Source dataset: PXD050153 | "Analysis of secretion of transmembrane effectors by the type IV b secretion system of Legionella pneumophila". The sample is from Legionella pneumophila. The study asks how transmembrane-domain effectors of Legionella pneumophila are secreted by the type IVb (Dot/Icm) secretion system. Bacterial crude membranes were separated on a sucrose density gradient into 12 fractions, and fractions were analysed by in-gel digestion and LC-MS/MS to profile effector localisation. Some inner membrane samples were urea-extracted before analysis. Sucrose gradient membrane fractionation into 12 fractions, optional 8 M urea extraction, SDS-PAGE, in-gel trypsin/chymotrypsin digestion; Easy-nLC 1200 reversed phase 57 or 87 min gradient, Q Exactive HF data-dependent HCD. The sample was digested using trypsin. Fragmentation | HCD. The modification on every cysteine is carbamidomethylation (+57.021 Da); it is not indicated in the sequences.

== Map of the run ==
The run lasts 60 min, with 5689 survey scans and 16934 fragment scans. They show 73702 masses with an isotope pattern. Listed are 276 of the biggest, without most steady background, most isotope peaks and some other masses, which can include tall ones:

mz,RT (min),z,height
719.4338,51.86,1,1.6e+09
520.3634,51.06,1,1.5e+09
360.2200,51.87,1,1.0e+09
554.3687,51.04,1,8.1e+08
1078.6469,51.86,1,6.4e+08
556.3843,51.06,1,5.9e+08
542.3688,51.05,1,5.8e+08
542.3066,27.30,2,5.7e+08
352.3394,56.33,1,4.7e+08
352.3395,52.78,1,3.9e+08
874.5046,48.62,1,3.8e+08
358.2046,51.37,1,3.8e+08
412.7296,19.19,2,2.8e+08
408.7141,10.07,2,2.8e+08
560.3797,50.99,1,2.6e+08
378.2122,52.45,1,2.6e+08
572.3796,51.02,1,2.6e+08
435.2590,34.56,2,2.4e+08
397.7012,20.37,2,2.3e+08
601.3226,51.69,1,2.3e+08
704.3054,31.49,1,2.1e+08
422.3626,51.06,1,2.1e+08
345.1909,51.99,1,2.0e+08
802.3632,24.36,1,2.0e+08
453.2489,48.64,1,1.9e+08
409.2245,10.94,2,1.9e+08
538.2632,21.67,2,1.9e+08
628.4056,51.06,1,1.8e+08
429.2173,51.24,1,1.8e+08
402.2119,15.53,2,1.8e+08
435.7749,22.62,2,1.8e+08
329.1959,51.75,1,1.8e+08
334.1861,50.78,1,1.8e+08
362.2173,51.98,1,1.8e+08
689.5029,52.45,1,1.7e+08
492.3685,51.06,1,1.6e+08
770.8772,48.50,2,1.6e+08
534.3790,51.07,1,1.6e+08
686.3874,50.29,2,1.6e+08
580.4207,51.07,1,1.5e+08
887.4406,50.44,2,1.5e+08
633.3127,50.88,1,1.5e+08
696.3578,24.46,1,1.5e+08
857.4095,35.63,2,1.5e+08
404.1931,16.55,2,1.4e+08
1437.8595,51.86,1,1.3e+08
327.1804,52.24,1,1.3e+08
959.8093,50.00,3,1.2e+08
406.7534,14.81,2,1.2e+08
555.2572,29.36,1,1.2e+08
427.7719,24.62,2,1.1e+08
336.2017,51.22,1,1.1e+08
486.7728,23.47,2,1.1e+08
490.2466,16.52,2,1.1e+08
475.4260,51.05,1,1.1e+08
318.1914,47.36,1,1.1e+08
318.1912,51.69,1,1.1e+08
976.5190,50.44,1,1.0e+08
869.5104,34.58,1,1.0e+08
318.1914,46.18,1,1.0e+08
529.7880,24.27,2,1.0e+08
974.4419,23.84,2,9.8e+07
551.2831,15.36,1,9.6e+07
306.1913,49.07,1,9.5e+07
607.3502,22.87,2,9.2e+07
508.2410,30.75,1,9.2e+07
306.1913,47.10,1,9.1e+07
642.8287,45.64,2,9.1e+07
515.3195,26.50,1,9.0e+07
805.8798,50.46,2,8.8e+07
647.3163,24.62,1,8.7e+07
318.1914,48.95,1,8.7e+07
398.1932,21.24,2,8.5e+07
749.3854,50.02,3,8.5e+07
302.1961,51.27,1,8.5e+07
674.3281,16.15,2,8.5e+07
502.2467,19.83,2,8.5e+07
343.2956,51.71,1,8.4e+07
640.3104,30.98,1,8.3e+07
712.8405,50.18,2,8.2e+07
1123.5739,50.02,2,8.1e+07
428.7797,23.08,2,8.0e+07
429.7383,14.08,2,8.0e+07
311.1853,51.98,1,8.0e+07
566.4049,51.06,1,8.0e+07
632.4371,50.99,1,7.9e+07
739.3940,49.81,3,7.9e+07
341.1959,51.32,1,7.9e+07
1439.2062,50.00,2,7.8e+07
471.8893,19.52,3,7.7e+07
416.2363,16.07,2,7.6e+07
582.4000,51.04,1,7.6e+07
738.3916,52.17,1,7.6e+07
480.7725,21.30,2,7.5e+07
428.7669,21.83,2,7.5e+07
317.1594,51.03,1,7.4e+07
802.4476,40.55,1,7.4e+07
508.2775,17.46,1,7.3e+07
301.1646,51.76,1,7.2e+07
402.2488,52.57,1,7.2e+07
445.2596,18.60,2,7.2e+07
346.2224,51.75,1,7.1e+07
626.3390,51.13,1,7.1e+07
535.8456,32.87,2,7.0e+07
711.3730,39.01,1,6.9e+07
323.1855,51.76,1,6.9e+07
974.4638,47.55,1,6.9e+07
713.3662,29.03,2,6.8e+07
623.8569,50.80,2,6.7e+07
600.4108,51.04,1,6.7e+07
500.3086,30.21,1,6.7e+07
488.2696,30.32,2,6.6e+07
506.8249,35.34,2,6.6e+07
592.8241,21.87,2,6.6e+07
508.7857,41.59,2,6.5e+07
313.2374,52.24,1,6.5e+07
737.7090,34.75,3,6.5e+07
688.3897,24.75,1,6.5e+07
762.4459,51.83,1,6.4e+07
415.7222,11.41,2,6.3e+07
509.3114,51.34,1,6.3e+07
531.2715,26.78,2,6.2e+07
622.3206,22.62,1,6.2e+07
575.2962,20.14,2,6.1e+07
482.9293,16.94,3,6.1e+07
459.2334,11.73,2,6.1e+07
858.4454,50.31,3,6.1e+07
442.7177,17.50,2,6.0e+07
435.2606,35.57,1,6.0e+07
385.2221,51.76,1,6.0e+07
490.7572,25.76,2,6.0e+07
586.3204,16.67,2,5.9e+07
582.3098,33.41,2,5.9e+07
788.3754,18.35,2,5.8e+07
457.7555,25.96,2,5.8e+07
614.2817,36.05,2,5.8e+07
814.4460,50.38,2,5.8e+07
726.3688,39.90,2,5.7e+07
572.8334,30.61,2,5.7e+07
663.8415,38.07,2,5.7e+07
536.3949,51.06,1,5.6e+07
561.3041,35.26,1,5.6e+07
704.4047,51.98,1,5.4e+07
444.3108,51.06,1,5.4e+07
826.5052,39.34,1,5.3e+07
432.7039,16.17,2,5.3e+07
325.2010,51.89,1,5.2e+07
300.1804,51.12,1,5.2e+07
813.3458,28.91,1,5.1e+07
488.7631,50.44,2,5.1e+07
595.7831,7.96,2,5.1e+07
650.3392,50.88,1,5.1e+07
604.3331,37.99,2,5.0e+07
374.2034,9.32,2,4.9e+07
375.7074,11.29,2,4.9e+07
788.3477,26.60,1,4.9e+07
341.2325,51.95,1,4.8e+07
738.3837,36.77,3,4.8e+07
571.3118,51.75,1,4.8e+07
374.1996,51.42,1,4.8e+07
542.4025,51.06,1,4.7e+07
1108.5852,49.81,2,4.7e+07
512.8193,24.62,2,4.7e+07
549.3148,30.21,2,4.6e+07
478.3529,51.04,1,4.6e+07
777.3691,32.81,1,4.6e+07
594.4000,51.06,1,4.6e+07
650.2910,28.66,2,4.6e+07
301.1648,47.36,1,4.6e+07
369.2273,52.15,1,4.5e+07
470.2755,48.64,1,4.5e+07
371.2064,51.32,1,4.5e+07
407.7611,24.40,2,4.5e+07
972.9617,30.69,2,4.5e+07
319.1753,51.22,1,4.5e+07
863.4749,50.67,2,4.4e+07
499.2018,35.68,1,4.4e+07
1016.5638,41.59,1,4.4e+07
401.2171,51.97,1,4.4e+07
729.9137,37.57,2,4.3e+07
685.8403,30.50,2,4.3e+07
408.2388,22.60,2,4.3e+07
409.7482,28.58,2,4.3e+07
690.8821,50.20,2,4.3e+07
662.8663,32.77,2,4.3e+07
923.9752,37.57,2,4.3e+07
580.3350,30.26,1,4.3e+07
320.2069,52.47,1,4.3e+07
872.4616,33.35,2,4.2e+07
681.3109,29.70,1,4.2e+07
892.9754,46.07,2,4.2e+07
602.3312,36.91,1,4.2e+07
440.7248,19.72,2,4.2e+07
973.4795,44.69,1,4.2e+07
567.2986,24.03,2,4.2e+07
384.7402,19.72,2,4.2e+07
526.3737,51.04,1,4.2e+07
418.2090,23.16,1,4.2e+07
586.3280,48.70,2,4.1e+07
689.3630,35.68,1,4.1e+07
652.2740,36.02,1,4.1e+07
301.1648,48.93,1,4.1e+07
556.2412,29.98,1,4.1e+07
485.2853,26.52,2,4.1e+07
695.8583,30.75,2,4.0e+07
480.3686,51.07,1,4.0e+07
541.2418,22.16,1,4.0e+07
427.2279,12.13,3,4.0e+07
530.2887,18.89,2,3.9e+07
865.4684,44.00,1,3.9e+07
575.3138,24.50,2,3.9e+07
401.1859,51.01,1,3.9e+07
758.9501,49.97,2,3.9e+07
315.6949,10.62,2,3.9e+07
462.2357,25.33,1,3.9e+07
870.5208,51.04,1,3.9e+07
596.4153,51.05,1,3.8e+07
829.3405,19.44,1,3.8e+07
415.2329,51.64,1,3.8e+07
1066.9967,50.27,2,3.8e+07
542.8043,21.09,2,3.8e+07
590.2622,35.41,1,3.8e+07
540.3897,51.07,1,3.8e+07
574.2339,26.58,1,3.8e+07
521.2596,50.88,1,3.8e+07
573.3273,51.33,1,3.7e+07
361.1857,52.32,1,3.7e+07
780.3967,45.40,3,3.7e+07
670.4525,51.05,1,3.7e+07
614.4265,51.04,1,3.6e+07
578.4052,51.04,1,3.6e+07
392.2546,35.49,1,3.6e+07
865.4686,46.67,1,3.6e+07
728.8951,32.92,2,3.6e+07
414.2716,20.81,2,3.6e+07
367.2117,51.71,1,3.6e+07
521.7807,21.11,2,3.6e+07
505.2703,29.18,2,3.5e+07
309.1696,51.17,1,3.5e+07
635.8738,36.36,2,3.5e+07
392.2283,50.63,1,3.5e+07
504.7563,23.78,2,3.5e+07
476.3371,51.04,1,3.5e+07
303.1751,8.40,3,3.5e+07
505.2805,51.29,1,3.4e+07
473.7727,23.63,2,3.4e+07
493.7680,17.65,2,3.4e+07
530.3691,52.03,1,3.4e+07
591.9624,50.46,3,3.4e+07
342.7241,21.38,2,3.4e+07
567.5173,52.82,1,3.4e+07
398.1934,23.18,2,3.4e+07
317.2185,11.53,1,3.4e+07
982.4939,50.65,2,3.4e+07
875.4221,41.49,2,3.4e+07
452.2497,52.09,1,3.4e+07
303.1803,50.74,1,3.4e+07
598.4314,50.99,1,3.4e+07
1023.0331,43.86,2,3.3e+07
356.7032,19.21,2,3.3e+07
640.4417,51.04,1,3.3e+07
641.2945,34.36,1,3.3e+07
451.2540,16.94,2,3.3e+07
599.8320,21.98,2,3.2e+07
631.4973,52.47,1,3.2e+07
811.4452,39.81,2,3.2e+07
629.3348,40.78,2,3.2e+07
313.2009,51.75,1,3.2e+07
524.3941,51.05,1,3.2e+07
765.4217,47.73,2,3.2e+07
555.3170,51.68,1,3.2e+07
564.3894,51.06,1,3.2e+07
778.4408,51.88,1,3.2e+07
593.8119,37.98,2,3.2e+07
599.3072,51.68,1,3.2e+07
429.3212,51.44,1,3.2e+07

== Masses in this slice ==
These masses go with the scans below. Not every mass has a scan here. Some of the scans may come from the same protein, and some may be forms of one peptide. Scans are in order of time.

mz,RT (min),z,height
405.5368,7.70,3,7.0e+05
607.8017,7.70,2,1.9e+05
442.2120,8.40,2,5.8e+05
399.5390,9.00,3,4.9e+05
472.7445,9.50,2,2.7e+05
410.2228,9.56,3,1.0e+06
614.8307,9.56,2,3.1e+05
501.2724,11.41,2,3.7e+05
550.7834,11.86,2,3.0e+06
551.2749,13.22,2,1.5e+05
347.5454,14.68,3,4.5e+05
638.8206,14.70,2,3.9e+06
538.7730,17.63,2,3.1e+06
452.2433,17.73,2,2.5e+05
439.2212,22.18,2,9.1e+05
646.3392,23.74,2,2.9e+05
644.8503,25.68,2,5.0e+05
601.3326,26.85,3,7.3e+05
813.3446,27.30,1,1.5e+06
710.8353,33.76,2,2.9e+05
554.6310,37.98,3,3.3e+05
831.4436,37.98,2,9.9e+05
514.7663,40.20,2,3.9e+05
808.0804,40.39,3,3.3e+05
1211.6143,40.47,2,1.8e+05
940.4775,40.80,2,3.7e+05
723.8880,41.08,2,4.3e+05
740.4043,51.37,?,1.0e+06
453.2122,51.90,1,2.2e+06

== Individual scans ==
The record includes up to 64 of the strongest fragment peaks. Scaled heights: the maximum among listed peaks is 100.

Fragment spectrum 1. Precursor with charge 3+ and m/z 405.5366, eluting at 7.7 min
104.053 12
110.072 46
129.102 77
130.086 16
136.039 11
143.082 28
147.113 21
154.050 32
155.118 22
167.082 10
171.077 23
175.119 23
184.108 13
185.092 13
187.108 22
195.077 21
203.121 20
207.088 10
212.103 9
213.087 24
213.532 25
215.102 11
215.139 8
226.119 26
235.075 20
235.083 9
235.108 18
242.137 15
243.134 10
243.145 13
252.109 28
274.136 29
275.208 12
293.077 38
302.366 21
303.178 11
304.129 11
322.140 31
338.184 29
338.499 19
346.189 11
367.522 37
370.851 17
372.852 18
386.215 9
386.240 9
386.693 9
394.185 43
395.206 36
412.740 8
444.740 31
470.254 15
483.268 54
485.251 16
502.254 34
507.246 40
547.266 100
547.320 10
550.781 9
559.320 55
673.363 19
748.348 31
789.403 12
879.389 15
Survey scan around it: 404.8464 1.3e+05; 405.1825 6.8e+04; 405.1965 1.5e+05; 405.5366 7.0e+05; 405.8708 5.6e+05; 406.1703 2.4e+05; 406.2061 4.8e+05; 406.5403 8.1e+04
Fragment annotation:
175.119	y1 +R
303.178	y2 +Q
547.266	y4 +PM[Oxidation]
274.136	y4++
338.184	y5++ +K
789.403	y6 +N
395.206	y6++
444.740	y7++ +V
502.254	y8++ +D
550.781	y9++ +P
367.522	y9+++
212.103	b2 +NP
386.215	y3-CH4SO
483.268	y4-CH4SO
242.137	y4-CH4SO++
386.693	y6-NH3++
412.740	y7-CH4SO++
470.254	y8-CH4SO++
195.077	b2-NH3
184.108	a2
104.053	Imm-M
Likeliest peptide: NPDVNKPM[Oxidation]QR
Estimated confidence: 99%
From: Membrane-bound lytic murein transglycosylase A (O6C86_12375, A0AAP3HEN0)

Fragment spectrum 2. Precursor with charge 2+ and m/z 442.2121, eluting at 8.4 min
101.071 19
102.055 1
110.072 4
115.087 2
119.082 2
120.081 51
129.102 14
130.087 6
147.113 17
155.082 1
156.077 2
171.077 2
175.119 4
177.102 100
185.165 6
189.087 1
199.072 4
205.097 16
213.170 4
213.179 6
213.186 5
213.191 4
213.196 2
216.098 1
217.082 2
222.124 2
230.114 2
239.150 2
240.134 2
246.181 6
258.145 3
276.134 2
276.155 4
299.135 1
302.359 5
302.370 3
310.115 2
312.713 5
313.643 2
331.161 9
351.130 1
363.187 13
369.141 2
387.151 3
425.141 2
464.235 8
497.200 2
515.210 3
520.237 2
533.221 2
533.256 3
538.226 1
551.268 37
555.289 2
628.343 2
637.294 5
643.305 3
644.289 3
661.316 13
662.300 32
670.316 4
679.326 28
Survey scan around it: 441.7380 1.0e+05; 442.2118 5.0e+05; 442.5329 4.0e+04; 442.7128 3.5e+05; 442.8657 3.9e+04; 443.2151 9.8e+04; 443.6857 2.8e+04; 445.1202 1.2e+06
Fragment annotation:
147.113	y1 +K
276.155	y2 +E
363.187	y3 +S
464.235	y4 +T
551.268	y5 +S
276.134	y5++
679.326	y6 +Q
205.097	b2 +GF
129.102	y1-H2O
130.087	y1-NH3
258.145	y2-H2O
533.256	y5-H2O
661.316	y6-H2O
662.300	y6-NH3
331.161	y6-H2O++
177.102	a2
171.077	int(ST-H2O)
189.087	int(ST)
199.072	int(SE-H2O)
216.098	int(QS)
217.082	int(SE)
101.071	Imm-Q
102.055	Imm-E
120.081	Imm-F
Likeliest peptide: GFQSTSEK
Estimated confidence: 99%
From: Outer membrane protein TolC (lpg0699, Q5ZXN2)

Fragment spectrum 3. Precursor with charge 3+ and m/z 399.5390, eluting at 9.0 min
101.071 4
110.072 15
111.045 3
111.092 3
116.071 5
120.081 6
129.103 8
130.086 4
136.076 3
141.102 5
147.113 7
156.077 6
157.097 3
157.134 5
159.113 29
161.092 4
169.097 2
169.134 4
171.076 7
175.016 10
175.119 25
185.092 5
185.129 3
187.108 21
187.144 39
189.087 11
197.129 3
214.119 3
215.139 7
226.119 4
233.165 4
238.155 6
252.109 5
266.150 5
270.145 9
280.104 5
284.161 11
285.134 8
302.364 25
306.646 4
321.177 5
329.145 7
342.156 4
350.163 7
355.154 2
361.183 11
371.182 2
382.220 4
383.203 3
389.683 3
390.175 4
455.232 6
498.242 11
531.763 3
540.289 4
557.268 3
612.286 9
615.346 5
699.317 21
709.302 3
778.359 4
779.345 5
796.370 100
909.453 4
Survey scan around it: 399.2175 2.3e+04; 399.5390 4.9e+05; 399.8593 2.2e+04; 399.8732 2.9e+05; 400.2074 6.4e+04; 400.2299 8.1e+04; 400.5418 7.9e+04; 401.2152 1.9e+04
Fragment annotation:
175.119	y1 +R
361.183	y3 +GE
498.242	y4 +H
612.286	y5 +N
306.646	y5++
699.317	y6 +S
350.163	y6++
796.370	y7 +P
909.453	y8 +L
455.232	y8++
187.108	b2 +VS
778.359	y7-H2O
779.345	y7-NH3
389.683	y7-H2O++
390.175	y7-NH3++
169.097	b2-H2O
270.145	b3-H2O
159.113	a2
157.097	int(PS-CO)
161.092	int(ST-CO)
171.076	int(ST-H2O)
185.092	int(PS)
187.144	int(TL-CO)
189.087	int(ST)
197.129	int(TL-H2O)
215.139	int(TL)
252.109	int(NH)
110.072	Imm-H
Likeliest peptide: VSTLPSNHGER
Estimated confidence: 99%
From: Type II secretion system protein E (lspE, I7I3L4)

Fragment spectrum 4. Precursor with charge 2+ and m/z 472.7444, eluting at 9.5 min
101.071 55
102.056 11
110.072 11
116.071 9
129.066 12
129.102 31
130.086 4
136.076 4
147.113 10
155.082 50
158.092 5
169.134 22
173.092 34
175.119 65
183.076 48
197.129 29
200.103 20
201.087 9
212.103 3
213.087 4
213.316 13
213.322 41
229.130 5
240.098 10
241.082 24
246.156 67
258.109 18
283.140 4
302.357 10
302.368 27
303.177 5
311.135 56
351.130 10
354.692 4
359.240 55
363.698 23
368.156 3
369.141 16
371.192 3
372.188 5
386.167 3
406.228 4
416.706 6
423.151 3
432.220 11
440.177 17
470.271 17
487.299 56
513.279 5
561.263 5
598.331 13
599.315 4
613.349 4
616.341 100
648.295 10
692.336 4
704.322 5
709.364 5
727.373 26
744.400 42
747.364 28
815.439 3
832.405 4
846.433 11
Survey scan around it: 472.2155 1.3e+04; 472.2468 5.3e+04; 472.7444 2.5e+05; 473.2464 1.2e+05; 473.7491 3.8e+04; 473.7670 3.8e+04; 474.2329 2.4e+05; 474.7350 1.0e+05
Fragment annotation:
175.119	y1 +R
246.156	y2 +A
359.240	y3 +L
487.299	y4 +Q
616.341	y5 +E
744.400	y6 +Q
815.439	y7 +A
201.087	b2 +EA
158.092	y1-NH3
229.130	y2-NH3
470.271	y4-NH3
598.331	y5-H2O
599.315	y5-NH3
727.373	y6-NH3
363.698	y6-H2O++
183.076	b2-H2O
311.135	b3-H2O
440.177	b4-H2O
102.056	a1
173.092	a2
200.103	int(AQ)
240.098	int(QE-H2O)
258.109	int(QE)
368.156	int(QEQ-H2O)
371.192	int(EQL)
386.167	int(QEQ)
101.071	Imm-Q
Likeliest peptide: EAQEQLAR
Estimated confidence: 99%
From: Outer membrane protein TolC (lpg0699, Q5ZXN2)

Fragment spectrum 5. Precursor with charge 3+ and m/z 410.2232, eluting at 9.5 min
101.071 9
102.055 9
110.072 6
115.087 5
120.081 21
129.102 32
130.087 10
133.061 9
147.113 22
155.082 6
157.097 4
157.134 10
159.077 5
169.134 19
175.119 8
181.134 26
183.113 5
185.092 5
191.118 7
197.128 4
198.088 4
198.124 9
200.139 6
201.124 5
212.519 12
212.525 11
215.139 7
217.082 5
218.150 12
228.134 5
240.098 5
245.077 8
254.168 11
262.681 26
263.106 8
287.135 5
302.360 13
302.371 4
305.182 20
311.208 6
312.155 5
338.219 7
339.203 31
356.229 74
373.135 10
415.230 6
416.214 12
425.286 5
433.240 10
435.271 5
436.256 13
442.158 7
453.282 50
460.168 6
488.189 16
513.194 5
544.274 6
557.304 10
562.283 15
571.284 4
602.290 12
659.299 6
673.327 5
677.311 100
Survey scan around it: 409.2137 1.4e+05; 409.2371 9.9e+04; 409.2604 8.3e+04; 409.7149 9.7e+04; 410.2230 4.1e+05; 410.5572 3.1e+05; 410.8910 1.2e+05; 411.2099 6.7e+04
Fragment annotation:
147.113	y1 +K
218.150	y2 +A
305.182	y3 +S
433.240	y4 +Q
562.283	y5 +E
677.311	y6 +D
356.229	b3 +KIN
453.282	b4 +P
129.102	y1-H2O
130.087	y1-NH3
200.139	y2-H2O
201.124	y2-NH3
415.230	y4-H2O
416.214	y4-NH3
544.274	y5-H2O
659.299	y6-H2O
338.219	b3-H2O
339.203	b3-NH3
435.271	b4-H2O
436.256	b4-NH3
425.286	a4
159.077	int(SA)
169.134	int(PV-CO)
197.128	int(PV)
217.082	int(DE-CO)
228.134	int(IN)
245.077	int(DE)
287.135	int(QSA)
312.155	int(PVD)
373.135	int(DEQ)
460.168	int(DEQS)
101.071	Imm-Q
102.055	Imm-E
Likeliest peptide: KINPVDEQSAK
Estimated confidence: 99%
From: Membrane-bound lytic murein transglycosylase A (O6C86_12375, A0AAP3HEN0)

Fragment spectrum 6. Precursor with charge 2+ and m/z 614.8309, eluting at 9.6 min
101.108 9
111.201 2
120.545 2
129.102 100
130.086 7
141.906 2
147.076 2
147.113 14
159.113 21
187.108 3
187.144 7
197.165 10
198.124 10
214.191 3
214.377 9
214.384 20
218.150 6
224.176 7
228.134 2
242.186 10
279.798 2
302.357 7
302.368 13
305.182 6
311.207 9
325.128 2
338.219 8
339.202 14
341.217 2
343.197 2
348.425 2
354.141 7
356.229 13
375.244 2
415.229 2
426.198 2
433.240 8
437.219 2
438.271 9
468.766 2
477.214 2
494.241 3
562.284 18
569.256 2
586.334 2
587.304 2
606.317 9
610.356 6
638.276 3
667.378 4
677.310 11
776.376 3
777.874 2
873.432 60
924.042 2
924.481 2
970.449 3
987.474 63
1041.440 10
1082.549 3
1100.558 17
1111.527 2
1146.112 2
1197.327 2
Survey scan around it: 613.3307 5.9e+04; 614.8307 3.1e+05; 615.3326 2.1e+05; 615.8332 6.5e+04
The same neutral mass as scan 5, at another charge and at about the same time. The peaks in common include that scan's b3, y1, y2, y3, y4, y5 and y6.
Fragment annotation:
147.113	y1 +K
218.150	y2 +A
305.182	y3 +S
433.240	y4 +Q
562.284	y5 +E
677.310	y6 +D
776.376	y7 +V
873.432	y8 +P
437.219	y8++
987.474	y9 +N
494.241	y9++
1100.558	y10 +I
242.186	b2 +KI
356.229	b3 +N
667.378	b6 +PVD
924.481	b8 +EQ
1082.549	b10 +SA
129.102	y1-H2O
130.086	y1-NH3
415.229	y4-H2O
970.449	y9-NH3
224.176	b2-H2O
338.219	b3-H2O
339.202	b3-NH3
101.108	a1
214.191	a2
606.317	precursor-NH3++
228.134	int(IN)
426.198	int(NPVD)
569.256	int(PVDEQ)
Likeliest peptide: KINPVDEQSAK
Estimated confidence: 99%
From: Membrane-bound lytic murein transglycosylase A (O6C86_12375, A0AAP3HEN0)

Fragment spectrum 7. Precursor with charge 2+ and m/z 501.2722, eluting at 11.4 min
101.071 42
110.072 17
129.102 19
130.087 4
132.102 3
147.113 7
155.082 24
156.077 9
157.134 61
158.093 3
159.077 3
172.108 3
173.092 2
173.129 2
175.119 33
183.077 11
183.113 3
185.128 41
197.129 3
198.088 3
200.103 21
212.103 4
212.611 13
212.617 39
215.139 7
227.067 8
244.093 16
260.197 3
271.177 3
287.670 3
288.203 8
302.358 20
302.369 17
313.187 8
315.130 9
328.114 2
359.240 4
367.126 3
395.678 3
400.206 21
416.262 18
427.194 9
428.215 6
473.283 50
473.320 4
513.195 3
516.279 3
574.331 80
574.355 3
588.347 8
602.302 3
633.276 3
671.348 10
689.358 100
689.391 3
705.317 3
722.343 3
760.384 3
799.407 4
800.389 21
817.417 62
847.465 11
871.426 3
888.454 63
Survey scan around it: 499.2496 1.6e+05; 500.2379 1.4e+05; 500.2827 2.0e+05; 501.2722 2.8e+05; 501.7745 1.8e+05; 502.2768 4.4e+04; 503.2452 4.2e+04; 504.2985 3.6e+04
Fragment annotation:
175.119	y1 +R
288.203	y2 +I
359.240	y3 +A
416.262	y4 +G
473.283	y5 +G
574.331	y6 +T
287.670	y6++
689.358	y7 +D
817.417	y8 +Q
888.454	y9 +A
185.128	b2 +IA
313.187	b3 +Q
428.215	b4 +D
158.093	y1-NH3
271.177	y2-NH3
671.348	y7-H2O
799.407	y8-H2O
800.389	y8-NH3
400.206	y8-H2O++
871.426	y9-NH3
157.134	a2
159.077	int(TG)
172.108	int(AQ-CO)
200.103	int(AQ)
244.093	int(QD)
315.130	int(AQD)
101.071	Imm-Q
Likeliest peptide: IAQDTGGAIR
Estimated confidence: 99%
From: Membrane-bound lytic murein transglycosylase A (O6C86_12375, A0AAP3HEN0)

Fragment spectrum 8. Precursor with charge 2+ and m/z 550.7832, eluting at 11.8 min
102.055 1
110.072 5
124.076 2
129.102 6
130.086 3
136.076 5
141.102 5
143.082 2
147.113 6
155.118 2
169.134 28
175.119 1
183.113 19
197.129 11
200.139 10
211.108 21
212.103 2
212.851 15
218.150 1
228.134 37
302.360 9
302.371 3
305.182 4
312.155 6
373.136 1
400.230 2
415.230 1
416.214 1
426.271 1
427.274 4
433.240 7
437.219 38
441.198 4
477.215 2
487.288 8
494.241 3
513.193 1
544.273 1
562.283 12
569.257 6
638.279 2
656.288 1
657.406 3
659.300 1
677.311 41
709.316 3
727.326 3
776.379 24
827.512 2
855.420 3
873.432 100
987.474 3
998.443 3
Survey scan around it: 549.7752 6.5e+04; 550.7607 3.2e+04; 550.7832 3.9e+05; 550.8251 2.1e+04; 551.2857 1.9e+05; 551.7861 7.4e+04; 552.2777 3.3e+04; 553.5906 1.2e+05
Compared with scan 6, the neutral mass is about 128.10 Da lighter. Recurring here: that scan's y4, y5, y6, y7, y8, y8++, y9 and y9++. Shifted by that mass: that scan's b3 to 228.134 (b2 here).
Fragment annotation:
147.113	y1 +K
218.150	y2 +A
305.182	y3 +S
433.240	y4 +Q
562.283	y5 +E
677.311	y6 +D
776.379	y7 +V
873.432	y8 +P
437.219	y8++
987.474	y9 +N
494.241	y9++
228.134	b2 +IN
129.102	y1-H2O
130.086	y1-NH3
415.230	y4-H2O
416.214	y4-NH3
544.273	y5-H2O
659.300	y6-H2O
855.420	y8-H2O
211.108	b2-NH3
200.139	a2
169.134	int(PV-CO)
197.129	int(PV)
212.103	int(NP)
312.155	int(PVD)
373.136	int(DEQ)
441.198	int(PVDE)
569.257	int(PVDEQ)
656.288	int(PVDEQS)
102.055	Imm-E
Likeliest peptide: INPVDEQSAK
Estimated confidence: 99%
From: Membrane-bound lytic murein transglycosylase A (O6C86_12375, A0AAP3HEN0)

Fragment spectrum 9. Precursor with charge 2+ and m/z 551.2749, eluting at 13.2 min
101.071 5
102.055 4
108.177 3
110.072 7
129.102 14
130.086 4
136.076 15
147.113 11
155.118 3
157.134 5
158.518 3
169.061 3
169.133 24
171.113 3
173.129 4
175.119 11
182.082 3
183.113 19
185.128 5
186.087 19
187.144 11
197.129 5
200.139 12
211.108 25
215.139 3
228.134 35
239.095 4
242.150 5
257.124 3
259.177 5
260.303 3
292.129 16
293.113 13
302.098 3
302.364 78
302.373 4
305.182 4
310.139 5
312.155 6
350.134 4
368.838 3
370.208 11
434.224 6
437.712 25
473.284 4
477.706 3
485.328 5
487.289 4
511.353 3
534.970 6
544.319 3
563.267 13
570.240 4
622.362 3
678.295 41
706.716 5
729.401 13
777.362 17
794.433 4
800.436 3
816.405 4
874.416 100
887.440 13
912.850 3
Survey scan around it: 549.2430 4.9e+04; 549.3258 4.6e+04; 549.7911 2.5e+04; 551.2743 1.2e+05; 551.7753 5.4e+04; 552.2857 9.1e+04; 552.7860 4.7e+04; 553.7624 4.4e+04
Compared with scan 8, the neutral mass is about 0.98 Da heavier. Shared peaks include that scan's b2, y1 and y3. Shifted by that mass: that scan's y4 to 434.224, y5 to 563.267, y6 to 678.295, y7 to 777.362, y8 to 874.416.
Fragment annotation:
147.113	y1 +K
305.182	y3 +SA
434.224	y4 +Q[Deamidated]
563.267	y5 +E
678.295	y6 +D
777.362	y7 +V
874.416	y8 +P
437.712	y8++
228.134	b2 +IN
129.102	y1-H2O
130.086	y1-NH3
211.108	b2-NH3
200.139	a2
169.133	int(PV-CO)
197.129	int(PV)
312.155	int(PVD)
570.240	int(PVDEQ[Deamidated])
102.055	Imm-E
Likeliest peptide: INPVDEQ[Deamidated]SAK
Estimated confidence: 99%
From: Membrane-bound lytic murein transglycosylase A (O6C86_12375, A0AAP3HEN0)

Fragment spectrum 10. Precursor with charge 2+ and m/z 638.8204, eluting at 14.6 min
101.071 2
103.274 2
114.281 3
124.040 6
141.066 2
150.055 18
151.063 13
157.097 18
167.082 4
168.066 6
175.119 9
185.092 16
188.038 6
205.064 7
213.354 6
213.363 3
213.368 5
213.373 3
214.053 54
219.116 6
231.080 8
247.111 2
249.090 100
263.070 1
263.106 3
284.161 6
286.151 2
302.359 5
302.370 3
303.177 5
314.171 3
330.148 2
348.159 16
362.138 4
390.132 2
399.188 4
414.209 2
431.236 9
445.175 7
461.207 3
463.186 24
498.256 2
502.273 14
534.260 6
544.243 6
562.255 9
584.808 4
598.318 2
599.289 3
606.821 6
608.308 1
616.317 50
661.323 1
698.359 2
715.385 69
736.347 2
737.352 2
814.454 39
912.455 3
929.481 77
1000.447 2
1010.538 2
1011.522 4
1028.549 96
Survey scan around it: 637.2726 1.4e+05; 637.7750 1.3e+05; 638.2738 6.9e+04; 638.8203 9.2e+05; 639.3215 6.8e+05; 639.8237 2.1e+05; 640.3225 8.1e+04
Fragment annotation:
175.119	y1 +R
303.177	y2 +Q
431.236	y3 +Q
502.273	y4 +A
616.317	y5 +N
715.385	y6 +V
814.454	y7 +V
929.481	y8 +D
1028.549	y9 +V
249.090	b2 +TM[Oxidation]
348.159	b3 +V
463.186	b4 +D
562.255	b5 +V
661.323	b6 +V
286.151	y2-NH3
414.209	y3-NH3
599.289	y5-NH3
698.359	y6-NH3
912.455	y8-NH3
1010.538	y9-H2O
1011.522	y9-NH3
185.092	b2-CH4SO
231.080	b2-H2O
284.161	b3-CH4SO
330.148	b3-H2O
399.188	b4-CH4SO
445.175	b4-H2O
498.256	b5-CH4SO
544.243	b5-H2O
534.260	a5
606.821	precursor-CH4SO++
219.116	int(M[Oxidation]V-CO)
247.111	int(M[Oxidation]V)
314.171	int(VDV)
362.138	int(M[Oxidation]VD)
461.207	int(M[Oxidation]VDV)
101.071	Imm-Q
Likeliest peptide: TM[Oxidation]VDVVNAQQR
Estimated confidence: 99%
From: Outer membrane protein TolC (lpg0699, Q5ZXN2)

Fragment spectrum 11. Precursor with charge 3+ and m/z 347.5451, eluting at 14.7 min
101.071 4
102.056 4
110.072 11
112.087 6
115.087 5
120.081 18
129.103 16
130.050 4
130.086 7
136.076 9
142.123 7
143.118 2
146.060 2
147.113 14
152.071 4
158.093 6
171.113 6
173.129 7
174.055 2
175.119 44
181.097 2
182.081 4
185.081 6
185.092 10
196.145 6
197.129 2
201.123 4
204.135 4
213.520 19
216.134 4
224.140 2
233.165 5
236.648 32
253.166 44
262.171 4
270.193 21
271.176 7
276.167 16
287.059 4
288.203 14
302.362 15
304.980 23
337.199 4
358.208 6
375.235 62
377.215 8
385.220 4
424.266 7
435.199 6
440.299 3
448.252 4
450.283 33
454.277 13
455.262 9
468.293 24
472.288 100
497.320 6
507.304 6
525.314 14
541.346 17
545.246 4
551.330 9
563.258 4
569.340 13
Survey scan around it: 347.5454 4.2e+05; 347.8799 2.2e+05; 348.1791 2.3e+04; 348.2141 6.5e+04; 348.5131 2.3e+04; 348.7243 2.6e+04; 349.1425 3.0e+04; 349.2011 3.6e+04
Fragment annotation:
175.119	y1 +R
288.203	y2 +I
375.235	y3 +S
472.288	y4 +P
236.648	y4++
270.193	b2 +LR
468.293	b4 +PT
569.340	b5 +T
377.215	b7++ +PS
158.093	y1-NH3
271.176	y2-NH3
358.208	y3-NH3
454.277	y4-H2O
455.262	y4-NH3
253.166	b2-NH3
450.283	b4-H2O
551.330	b5-H2O
276.167	b5-H2O++
440.299	a4
541.346	a5
173.129	int(SI-CO)
185.092	int(PS)
201.123	int(SI)
112.087	Imm-R-NH3
Likeliest peptide: LRPTTPSIR
Estimated confidence: 99%
From: Type II secretion system protein E (lspE, I7I3L4)

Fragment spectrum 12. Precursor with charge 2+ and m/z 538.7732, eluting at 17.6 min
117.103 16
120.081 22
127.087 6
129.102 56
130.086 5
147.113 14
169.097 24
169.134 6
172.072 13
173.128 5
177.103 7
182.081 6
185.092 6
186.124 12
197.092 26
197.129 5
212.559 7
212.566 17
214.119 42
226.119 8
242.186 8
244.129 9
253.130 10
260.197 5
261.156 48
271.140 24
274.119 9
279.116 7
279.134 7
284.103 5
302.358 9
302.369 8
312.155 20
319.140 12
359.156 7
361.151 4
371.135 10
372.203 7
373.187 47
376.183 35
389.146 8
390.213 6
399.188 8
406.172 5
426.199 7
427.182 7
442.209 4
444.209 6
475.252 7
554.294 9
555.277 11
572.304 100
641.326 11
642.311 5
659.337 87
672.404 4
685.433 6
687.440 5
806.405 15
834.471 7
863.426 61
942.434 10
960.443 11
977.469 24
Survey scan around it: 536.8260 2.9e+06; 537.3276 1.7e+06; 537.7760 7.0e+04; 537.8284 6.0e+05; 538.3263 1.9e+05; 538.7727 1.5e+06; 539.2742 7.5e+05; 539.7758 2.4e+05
Fragment annotation:
147.113	y1 +K
261.156	y2 +N
376.183	y3 +D
475.252	y4 +V
572.304	y5 +P
659.337	y6 +S
806.405	y7 +F
863.426	y8 +G
977.469	y9 +N
214.119	b2 +VN
271.140	b3 +G
129.102	y1-H2O
130.086	y1-NH3
244.129	y2-NH3
359.156	y3-NH3
554.294	y5-H2O
555.277	y5-NH3
641.326	y6-H2O
642.311	y6-NH3
960.443	y9-NH3
197.092	b2-NH3
253.130	b3-H2O
186.124	a2
169.134	int(PV-CO)
172.072	int(NG)
185.092	int(SP)
197.129	int(PV)
312.155	int(PVD)
319.140	int(NGF)
399.188	int(SPVD)
406.172	int(NGFS)
426.199	int(PVDN)
120.081	Imm-F
Likeliest peptide: VNGFSPVDNK
Estimated confidence: 99%
From: Outer membrane protein TolC (lpg0699, Q5ZXN2)

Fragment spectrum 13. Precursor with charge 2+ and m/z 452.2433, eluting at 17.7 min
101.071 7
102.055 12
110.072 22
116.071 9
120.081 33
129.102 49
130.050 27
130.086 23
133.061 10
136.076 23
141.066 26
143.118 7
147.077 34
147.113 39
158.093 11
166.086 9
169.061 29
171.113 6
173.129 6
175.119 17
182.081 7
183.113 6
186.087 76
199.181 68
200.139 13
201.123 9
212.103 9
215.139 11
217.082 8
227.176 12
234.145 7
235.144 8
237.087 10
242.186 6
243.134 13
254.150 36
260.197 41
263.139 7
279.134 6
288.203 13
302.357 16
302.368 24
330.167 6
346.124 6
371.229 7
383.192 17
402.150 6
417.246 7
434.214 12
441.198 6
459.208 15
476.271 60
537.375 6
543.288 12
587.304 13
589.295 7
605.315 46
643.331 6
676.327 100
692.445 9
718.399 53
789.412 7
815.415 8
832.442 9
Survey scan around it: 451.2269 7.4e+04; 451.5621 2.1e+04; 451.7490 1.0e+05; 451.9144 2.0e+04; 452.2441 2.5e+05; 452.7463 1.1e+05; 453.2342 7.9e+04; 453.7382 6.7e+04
Fragment annotation:
147.113	y1 +K
260.197	y2 +I
476.271	y4 +SE
605.315	y5 +E
718.399	y6 +L
832.442	y7 +N
186.087	b2 +AN
129.102	y1-H2O
130.086	y1-NH3
242.186	y2-H2O
371.229	y3-H2O
587.304	y5-H2O
815.415	y7-NH3
169.061	b2-NH3
158.093	a2
330.167	int(LES)
346.124	int(ESE)
459.208	int(LESE)
102.055	Imm-E
Likeliest peptide: ANLESEIK
Estimated confidence: 99%
From: Outer membrane efflux protein (oprM_1, A0A378K8S4)

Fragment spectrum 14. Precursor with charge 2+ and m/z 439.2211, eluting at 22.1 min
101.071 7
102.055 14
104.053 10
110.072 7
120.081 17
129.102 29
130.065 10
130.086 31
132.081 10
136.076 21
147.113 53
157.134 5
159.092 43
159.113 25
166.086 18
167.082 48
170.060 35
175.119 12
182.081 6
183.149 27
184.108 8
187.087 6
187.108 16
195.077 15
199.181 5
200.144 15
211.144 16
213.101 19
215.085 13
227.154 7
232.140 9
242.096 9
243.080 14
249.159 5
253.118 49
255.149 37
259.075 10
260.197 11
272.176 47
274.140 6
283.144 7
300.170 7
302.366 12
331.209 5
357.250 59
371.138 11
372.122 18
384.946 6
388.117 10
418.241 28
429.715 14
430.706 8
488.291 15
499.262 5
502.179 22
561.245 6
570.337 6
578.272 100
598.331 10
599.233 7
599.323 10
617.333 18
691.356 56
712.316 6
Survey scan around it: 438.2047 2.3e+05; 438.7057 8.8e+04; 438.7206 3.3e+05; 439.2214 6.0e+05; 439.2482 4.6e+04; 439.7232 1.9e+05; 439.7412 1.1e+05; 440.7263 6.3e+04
Fragment annotation:
175.119	y1 +R
232.140	y2 +G
331.209	y3 +V
418.241	y4 +S
578.272	y5 +C
691.356	y6 +L
300.170	b2 +WL
561.245	y5-NH3
272.176	a2
430.706	precursor-NH3++
159.092	Imm-W
Likeliest peptide: WLCSVGR
Estimated confidence: 99%
From: D-xylose (Galactose, arabinose)-proton symporter (ywtG, A0A378K0Z9)

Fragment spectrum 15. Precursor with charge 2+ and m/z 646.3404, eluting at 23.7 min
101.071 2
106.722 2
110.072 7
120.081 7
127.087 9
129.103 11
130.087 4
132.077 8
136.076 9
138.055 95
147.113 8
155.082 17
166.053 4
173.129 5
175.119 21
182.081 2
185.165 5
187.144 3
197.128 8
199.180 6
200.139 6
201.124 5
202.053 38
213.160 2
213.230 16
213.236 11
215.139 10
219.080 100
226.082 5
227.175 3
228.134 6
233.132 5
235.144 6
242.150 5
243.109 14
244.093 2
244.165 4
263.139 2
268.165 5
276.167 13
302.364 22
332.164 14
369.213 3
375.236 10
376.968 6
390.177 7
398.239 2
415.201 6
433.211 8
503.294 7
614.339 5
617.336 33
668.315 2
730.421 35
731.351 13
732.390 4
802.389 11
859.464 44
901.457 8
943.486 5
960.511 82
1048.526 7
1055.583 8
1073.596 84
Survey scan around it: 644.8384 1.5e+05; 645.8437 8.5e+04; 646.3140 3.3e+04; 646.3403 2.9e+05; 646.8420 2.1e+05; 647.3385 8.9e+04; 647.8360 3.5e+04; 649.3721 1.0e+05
Fragment annotation:
175.119	y1 +R
276.167	y2 +T
375.236	y3 +V
503.294	y4 +Q
617.336	y5 +N
730.421	y6 +L
859.464	y7 +E
960.511	y8 +T
1073.596	y9 +L
219.080	b2 +AM[Oxidation]
332.164	b3 +L
433.211	b4 +T
943.486	y8-NH3
1055.583	y9-H2O
155.082	b2-CH4SO
268.165	b3-CH4SO
369.213	b4-CH4SO
415.201	b4-H2O
614.339	precursor-CH4SO++
173.129	int(VT-CO)
187.144	int(LT-CO)
197.128	int(LT-H2O)
200.139	int(LN-CO)
201.124	int(VT)
215.139	int(LT)
228.134	int(LN)
243.109	int(NQ)
101.071	Imm-Q
Likeliest peptide: AM[Oxidation]LTELNQVTR
Estimated confidence: 99%
From: Type II secretion system protein E (lspE, I7I3L4)

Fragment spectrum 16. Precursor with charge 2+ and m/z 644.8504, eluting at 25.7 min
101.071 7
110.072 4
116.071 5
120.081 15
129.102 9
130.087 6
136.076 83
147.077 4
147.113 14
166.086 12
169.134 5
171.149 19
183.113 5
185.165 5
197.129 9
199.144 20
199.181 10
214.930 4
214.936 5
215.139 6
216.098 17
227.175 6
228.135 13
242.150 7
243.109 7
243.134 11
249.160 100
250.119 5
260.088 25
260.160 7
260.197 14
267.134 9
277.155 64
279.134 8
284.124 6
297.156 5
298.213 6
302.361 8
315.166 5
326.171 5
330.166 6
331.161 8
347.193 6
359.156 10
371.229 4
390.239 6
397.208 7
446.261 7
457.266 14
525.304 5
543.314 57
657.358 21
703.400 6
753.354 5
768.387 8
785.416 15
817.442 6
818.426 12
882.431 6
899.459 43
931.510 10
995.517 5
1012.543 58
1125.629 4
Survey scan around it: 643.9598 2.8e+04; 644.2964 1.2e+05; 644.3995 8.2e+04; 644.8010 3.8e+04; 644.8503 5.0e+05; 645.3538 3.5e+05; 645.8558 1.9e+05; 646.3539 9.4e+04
Fragment annotation:
147.113	y1 +K
260.197	y2 +I
446.261	y4 +GE
543.314	y5 +P
657.358	y6 +N
785.416	y7 +Q
899.459	y8 +N
1012.543	y9 +L
1125.629	y10 +L
277.155	b2 +YL
390.239	b3 +L
129.102	y1-H2O
130.087	y1-NH3
371.229	y3-H2O
525.304	y5-H2O
768.387	y7-NH3
995.517	y9-NH3
249.160	a2
199.181	int(LL-CO)
215.139	int(EI-CO)
227.175	int(LL)
228.135	int(LN)
243.109	int(NQ)
243.134	int(EI)
284.124	int(PGE)
397.208	int(PGEI)
101.071	Imm-Q
136.076	Imm-Y
Likeliest peptide: YLLNQNPGEIK
Estimated confidence: 99%
From: Outer membrane efflux protein (oprM_1, A0A378K8S4)

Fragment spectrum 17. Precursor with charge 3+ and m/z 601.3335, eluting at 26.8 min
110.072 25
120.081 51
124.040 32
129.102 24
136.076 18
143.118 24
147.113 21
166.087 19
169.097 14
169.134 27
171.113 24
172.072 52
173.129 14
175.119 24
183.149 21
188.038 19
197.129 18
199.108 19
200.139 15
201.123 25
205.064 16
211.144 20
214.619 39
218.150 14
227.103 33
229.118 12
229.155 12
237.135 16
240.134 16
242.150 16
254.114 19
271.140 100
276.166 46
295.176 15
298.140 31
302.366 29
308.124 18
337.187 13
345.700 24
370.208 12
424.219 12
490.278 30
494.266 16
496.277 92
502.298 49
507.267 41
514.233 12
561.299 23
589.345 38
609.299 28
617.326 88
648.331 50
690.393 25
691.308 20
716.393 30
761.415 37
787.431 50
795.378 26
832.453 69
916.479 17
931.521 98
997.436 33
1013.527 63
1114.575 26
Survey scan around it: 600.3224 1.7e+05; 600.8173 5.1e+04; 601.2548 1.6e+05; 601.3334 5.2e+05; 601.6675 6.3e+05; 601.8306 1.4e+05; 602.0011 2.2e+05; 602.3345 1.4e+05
Fragment annotation:
147.113	y1 +K
218.150	y2 +A
502.298	y6
617.326	y7 +D
716.393	y8 +V
787.431	y9 +A
916.479	y10 +E
1013.527	y11 +P
507.267	y11++
1114.575	y12 +T
197.129	b2 +VP
589.345	b6
295.176	b6++
129.102	y1-H2O
200.139	y2-H2O
201.123	y2-NH3
169.134	a2
172.072	int(GGG)
240.134	int(PAA)
242.150	int(GIA)
298.140	int(PEA)
490.278	int(PAAIH)
110.072	Imm-H
Likeliest peptide: VPAAIHVTPEAVDGGGIAK
Estimated confidence: 99%
From: Phosphogluconate dehydratase (edd, A0A2S6F5R1)

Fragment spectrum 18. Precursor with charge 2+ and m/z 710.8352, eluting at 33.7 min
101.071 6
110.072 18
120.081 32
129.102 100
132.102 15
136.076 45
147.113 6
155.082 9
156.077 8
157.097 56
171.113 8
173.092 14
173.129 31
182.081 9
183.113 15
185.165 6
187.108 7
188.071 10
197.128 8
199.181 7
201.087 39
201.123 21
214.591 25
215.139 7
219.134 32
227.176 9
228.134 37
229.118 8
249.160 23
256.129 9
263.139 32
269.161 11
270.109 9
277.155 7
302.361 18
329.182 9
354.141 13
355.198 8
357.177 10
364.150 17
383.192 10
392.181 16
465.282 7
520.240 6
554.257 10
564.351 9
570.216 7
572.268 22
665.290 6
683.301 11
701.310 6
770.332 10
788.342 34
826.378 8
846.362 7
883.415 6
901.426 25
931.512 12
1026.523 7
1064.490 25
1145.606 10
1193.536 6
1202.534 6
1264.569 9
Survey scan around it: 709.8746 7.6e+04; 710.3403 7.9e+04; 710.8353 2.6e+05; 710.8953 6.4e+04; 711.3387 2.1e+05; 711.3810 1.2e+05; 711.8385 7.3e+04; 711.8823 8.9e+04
Fragment annotation:
132.102	y1 +L
219.134	y2 +S
572.268	y5 +HSE
701.310	y6 +E
788.342	y7 +S
901.426	y8 +L
1064.490	y9 +Y
1193.536	y10 +E
1264.569	y11 +A
157.097	b2 +GV
228.134	b3 +A
357.177	b4 +E
520.240	b5 +Y
1202.534	b11
201.123	y2-H2O
554.257	y5-H2O
683.301	y6-H2O
770.332	y7-H2O
883.415	y8-H2O
129.102	a2
329.182	a4
171.113	int(VA)
173.092	int(AE-CO)
201.087	int(AE)
249.160	int(YL-CO)
277.155	int(YL)
354.141	int(SEH)
364.150	int(AEY)
110.072	Imm-H
136.076	Imm-Y
Likeliest peptide: GVAEYLSEHSESL
Estimated confidence: 99%
From: Thioredoxin peroxidase (C3928_00165, A0A0C9MZ95)

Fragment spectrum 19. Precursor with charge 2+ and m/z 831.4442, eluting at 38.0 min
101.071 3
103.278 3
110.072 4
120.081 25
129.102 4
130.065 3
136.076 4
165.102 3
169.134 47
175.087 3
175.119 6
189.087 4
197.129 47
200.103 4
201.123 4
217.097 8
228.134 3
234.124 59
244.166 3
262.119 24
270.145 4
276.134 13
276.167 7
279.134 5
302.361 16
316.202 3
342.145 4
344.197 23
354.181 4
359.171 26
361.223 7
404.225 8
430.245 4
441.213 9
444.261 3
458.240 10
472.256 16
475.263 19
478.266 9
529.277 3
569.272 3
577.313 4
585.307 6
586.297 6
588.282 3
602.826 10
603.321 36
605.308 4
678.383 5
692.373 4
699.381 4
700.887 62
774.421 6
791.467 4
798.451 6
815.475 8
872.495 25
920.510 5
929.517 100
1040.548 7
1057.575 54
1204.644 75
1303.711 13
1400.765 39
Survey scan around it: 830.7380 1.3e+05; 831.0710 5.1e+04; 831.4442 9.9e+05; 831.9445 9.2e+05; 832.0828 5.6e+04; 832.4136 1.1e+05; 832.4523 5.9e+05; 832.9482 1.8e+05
Fragment annotation:
175.119	y1 +R
276.167	y2 +T
404.225	y3 +Q
475.263	y4 +A
603.321	y5 +Q
815.475	y7 +LV
872.495	y8 +G
929.517	y9 +G
1057.575	y10 +Q
1204.644	y11 +F
602.826	y11++
1303.711	y12 +V
1400.765	y13 +P
700.887	y13++
774.421	y14++ +F
262.119	b2 +NF
359.171	b3 +P
458.240	b4 +V
605.308	b5 +F
585.307	y5-H2O
586.297	y5-NH3
798.451	y7-NH3
1040.548	y10-NH3
692.373	y13-NH3++
342.145	b3-NH3
441.213	b4-NH3
588.282	b5-NH3
234.124	a2
430.245	a4
577.313	a5
169.134	int(PV-CO)
197.129	int(PV)
200.103	int(QA)
228.134	int(VQ)
276.134	int(FQ)
344.197	int(FPV)
472.256	int(PVFQ)
529.277	int(PVFQG)
101.071	Imm-Q
120.081	Imm-F
Likeliest peptide: NFPVFQGGLVQAQTR
Estimated confidence: 99%
From: Outer membrane protein TolC (lpg0699, Q5ZXN2)

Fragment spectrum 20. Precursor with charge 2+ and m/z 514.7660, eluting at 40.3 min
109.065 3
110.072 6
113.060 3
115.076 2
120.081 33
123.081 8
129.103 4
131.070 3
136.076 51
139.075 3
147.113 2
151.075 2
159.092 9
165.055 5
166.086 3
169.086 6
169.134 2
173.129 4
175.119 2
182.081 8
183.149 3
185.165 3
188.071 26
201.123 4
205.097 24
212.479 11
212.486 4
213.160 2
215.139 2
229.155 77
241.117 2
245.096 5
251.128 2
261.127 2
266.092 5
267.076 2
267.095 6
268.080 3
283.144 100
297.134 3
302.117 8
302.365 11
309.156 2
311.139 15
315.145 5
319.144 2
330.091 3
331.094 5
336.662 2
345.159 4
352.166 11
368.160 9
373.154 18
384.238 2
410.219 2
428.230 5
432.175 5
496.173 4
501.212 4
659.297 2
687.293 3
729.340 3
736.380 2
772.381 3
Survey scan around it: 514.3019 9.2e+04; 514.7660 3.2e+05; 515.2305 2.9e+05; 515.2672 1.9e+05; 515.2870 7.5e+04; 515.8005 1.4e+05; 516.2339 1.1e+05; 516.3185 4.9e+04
Fragment annotation:
229.155	y2 +PL
315.145	b2 +QW
428.230	b3 +I
729.340	b6 +PM[Oxidation]G
297.134	b2-H2O
410.219	b3-H2O
736.380	b7-CH4SO
159.092	Imm-W
Likeliest peptide: QWIPM[Oxidation]GAPL
Estimated confidence: 98%
From: Membrane-bound lytic murein transglycosylase A (O6C86_12375, A0AAP3HEN0)

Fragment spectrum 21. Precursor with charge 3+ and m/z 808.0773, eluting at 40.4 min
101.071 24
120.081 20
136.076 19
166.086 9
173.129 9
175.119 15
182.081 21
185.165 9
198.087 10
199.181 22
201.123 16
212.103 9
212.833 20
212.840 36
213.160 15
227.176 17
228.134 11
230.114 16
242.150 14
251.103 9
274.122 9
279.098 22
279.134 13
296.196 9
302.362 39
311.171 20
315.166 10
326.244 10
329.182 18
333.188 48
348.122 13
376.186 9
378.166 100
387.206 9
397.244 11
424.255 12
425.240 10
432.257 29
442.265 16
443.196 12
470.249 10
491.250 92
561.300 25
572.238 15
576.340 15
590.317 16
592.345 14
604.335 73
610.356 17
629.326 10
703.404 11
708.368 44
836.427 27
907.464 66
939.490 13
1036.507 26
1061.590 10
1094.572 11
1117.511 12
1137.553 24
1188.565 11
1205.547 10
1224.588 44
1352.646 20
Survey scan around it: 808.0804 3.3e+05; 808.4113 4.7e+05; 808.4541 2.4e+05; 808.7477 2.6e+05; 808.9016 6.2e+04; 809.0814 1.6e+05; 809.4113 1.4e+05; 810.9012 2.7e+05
Fragment annotation:
175.119	y1 +R
333.188	y3 +GT
432.257	y4 +V
561.300	y5 +E
708.368	y6 +F
836.427	y7 +Q
907.464	y8 +A
1036.507	y9 +E
1137.553	y10 +T
1224.588	y11 +S
1352.646	y12 +Q
230.114	b2 +QT
329.182	b3 +V
442.265	b4 +I
212.103	b2-H2O
311.171	b3-H2O
424.255	b4-H2O
425.240	b4-NH3
610.356	b6-H2O
939.490	b9-H2O
101.071	a1
173.129	int(TV-CO)
185.165	int(VI-CO)
201.123	int(TV)
213.160	int(VI)
228.134	int(VQ)
242.150	int(LQ)
315.166	int(SVQ)
376.186	int(FEV)
120.081	Imm-F
Likeliest peptide: QTVISVQNSLQSTEAQFEVGTR
Estimated confidence: 99%
From: Outer membrane protein TolC (lpg0699, Q5ZXN2)

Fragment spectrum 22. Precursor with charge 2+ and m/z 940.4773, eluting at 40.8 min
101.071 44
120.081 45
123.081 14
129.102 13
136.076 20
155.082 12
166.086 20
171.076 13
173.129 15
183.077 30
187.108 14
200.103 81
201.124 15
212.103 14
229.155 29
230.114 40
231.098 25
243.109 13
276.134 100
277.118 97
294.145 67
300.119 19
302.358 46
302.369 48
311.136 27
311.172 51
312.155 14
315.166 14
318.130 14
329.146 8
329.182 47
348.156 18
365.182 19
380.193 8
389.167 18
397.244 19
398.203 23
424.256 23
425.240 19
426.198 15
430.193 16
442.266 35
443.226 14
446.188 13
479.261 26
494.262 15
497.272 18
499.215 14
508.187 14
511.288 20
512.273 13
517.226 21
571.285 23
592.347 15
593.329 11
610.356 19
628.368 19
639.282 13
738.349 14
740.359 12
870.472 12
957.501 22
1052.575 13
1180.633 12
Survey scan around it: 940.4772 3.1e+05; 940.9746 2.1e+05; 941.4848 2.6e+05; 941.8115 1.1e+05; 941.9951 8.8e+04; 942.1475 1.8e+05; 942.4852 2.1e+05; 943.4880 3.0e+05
Compared with scan 21, this peptide measures about 542.27 Da lighter. The peaks in common include that scan's b2, b3 and b4.
Fragment annotation:
166.086	y1 +F
294.145	y2 +Q
365.182	y3 +A
230.114	b2 +QT
329.182	b3 +V
442.266	b4 +I
628.368	b6 +SV
870.472	b8 +QN
957.501	b9 +S
276.134	y2-H2O
277.118	y2-NH3
348.156	y3-NH3
212.103	b2-H2O
311.172	b3-H2O
312.155	b3-NH3
424.256	b4-H2O
425.240	b4-NH3
511.288	b5-H2O
512.273	b5-NH3
610.356	b6-H2O
1052.575	b10-H2O
1180.633	b11-H2O
101.071	a1
173.129	int(TV-CO)
187.108	int(SV)
200.103	int(AQ)
201.124	int(TV)
231.098	int(TE)
243.109	int(QN)
300.119	int(STE-H2O)
311.136	int(EAQ-H2O)
315.166	int(SVQ)
318.130	int(STE)
329.146	int(EAQ)
389.167	int(STEA)
430.193	int(TEAQ)
443.226	int(QNSL)
446.188	int(QSTE)
120.081	Imm-F
Likeliest peptide: QTVISVQNSLQSTEAQF
Estimated confidence: 99%
From: Outer membrane protein TolC (lpg0699, Q5ZXN2)

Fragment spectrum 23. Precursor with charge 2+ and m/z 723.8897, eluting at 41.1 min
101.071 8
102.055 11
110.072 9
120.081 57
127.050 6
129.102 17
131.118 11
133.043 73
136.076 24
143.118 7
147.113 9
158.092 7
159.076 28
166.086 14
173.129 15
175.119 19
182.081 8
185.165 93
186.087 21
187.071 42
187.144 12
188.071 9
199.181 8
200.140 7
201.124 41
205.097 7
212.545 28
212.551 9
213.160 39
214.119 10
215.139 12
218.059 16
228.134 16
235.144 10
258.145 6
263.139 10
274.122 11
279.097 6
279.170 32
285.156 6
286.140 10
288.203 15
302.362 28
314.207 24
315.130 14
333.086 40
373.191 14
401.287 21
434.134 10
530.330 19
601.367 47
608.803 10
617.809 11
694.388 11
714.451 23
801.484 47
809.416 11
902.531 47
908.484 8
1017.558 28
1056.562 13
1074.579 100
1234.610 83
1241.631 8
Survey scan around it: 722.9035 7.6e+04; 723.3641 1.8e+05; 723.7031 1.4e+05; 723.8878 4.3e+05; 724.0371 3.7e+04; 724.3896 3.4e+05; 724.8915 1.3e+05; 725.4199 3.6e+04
Fragment annotation:
175.119	y1 +R
288.203	y2 +L
401.287	y3 +I
530.330	y4 +E
601.367	y5 +A
714.451	y6 +L
801.484	y7 +S
902.531	y8 +T
1017.558	y9 +D
1074.579	y10 +G
1234.610	y11 +C
617.809	y11++
213.160	b2 +VL
373.191	b3 +C
158.092	y1-NH3
1056.562	y10-H2O
608.803	y11-H2O++
185.165	a2
173.129	int(SL-CO)
201.124	int(SL)
218.059	int(CG)
274.122	int(LC)
333.086	int(CGD)
434.134	int(CGDT)
102.055	Imm-E
133.043	Imm-C(cam)
Likeliest peptide: VLCGDTSLAEILR
Estimated confidence: 90%
From: Type II secretion system protein E (lspE, I7I3L4)

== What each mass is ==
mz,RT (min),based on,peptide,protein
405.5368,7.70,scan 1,NPDVNKPM[Oxidation]QR,Membrane-bound lytic murein transglycosylase A (A0AAP3HEN0)
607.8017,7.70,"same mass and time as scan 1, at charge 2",NPDVNKPM[Oxidation]QR,Membrane-bound lytic murein transglycosylase A (A0AAP3HEN0)
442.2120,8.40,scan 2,GFQSTSEK,Outer membrane protein TolC (Q5ZXN2)
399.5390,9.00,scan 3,VSTLPSNHGER,lspE
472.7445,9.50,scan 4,EAQEQLAR,Outer membrane protein TolC (Q5ZXN2)
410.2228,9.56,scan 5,KINPVDEQSAK,Membrane-bound lytic murein transglycosylase A (A0AAP3HEN0)
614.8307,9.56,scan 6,KINPVDEQSAK,Membrane-bound lytic murein transglycosylase A (A0AAP3HEN0)
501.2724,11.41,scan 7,IAQDTGGAIR,Membrane-bound lytic murein transglycosylase A (A0AAP3HEN0)
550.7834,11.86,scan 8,INPVDEQSAK,Membrane-bound lytic murein transglycosylase A (A0AAP3HEN0)
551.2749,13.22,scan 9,INPVDEQ[Deamidated]SAK,Membrane-bound lytic murein transglycosylase A (A0AAP3HEN0)
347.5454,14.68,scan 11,LRPTTPSIR,lspE
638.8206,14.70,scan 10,TM[Oxidation]VDVVNAQQR,Outer membrane protein TolC (Q5ZXN2)
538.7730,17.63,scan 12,VNGFSPVDNK,Outer membrane protein TolC (Q5ZXN2)
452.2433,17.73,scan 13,ANLESEIK,Outer membrane efflux protein (A0A378K8S4)
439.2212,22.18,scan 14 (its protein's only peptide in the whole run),WLCSVGR,ywtG (rests on one peptide)
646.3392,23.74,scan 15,AM[Oxidation]LTELNQVTR,lspE
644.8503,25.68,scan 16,YLLNQNPGEIK,Outer membrane efflux protein (A0A378K8S4)
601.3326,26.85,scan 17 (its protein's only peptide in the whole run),VPAAIHVTPEAVDGGGIAK,edd (rests on one peptide)
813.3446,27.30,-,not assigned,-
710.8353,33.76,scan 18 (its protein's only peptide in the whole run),GVAEYLSEHSESL,Thioredoxin peroxidase (A0A0C9MZ95) (rests on one peptide)
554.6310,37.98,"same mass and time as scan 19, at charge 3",NFPVFQGGLVQAQTR,Outer membrane protein TolC (Q5ZXN2)
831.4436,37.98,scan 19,NFPVFQGGLVQAQTR,Outer membrane protein TolC (Q5ZXN2)
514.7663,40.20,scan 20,QWIPM[Oxidation]GAPL,Membrane-bound lytic murein transglycosylase A (A0AAP3HEN0)
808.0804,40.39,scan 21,QTVISVQNSLQSTEAQFEVGTR,Outer membrane protein TolC (Q5ZXN2)
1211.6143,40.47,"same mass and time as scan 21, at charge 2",QTVISVQNSLQSTEAQFEVGTR,Outer membrane protein TolC (Q5ZXN2)
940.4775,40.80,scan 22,QTVISVQNSLQSTEAQF,Outer membrane protein TolC (Q5ZXN2)
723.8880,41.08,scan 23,VLCGDTSLAEILR,lspE
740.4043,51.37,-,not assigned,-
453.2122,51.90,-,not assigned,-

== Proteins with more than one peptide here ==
- Scans 1, 5, 6, 7, 8, 9 and 20: 5 peptides of Membrane-bound lytic murein transglycosylase A (O6C86_12375, A0AAP3HEN0). These scans cover residues 92-102, 314-322, 333-342 and 345-354 of its 398 residues.
- Scans 2, 4, 10, 12, 19, 21 and 22: 7 peptides of Outer membrane protein TolC (lpg0699, Q5ZXN2). These scans cover residues 308-322, 327-334, 365-397, 400-407 and 443-452 of its 455 residues.
- Scans 3, 11, 15 and 23: 4 peptides of Type II secretion system protein E (lspE, I7I3L4). These scans cover residues 201-211, 266-276, 462-470 and 477-489 of its 494 residues.
- Scans 13 and 16: 2 peptides of Outer membrane efflux protein (oprM_1, A0A378K8S4). These scans cover residues 237-247 and 451-458 of its 468 residues.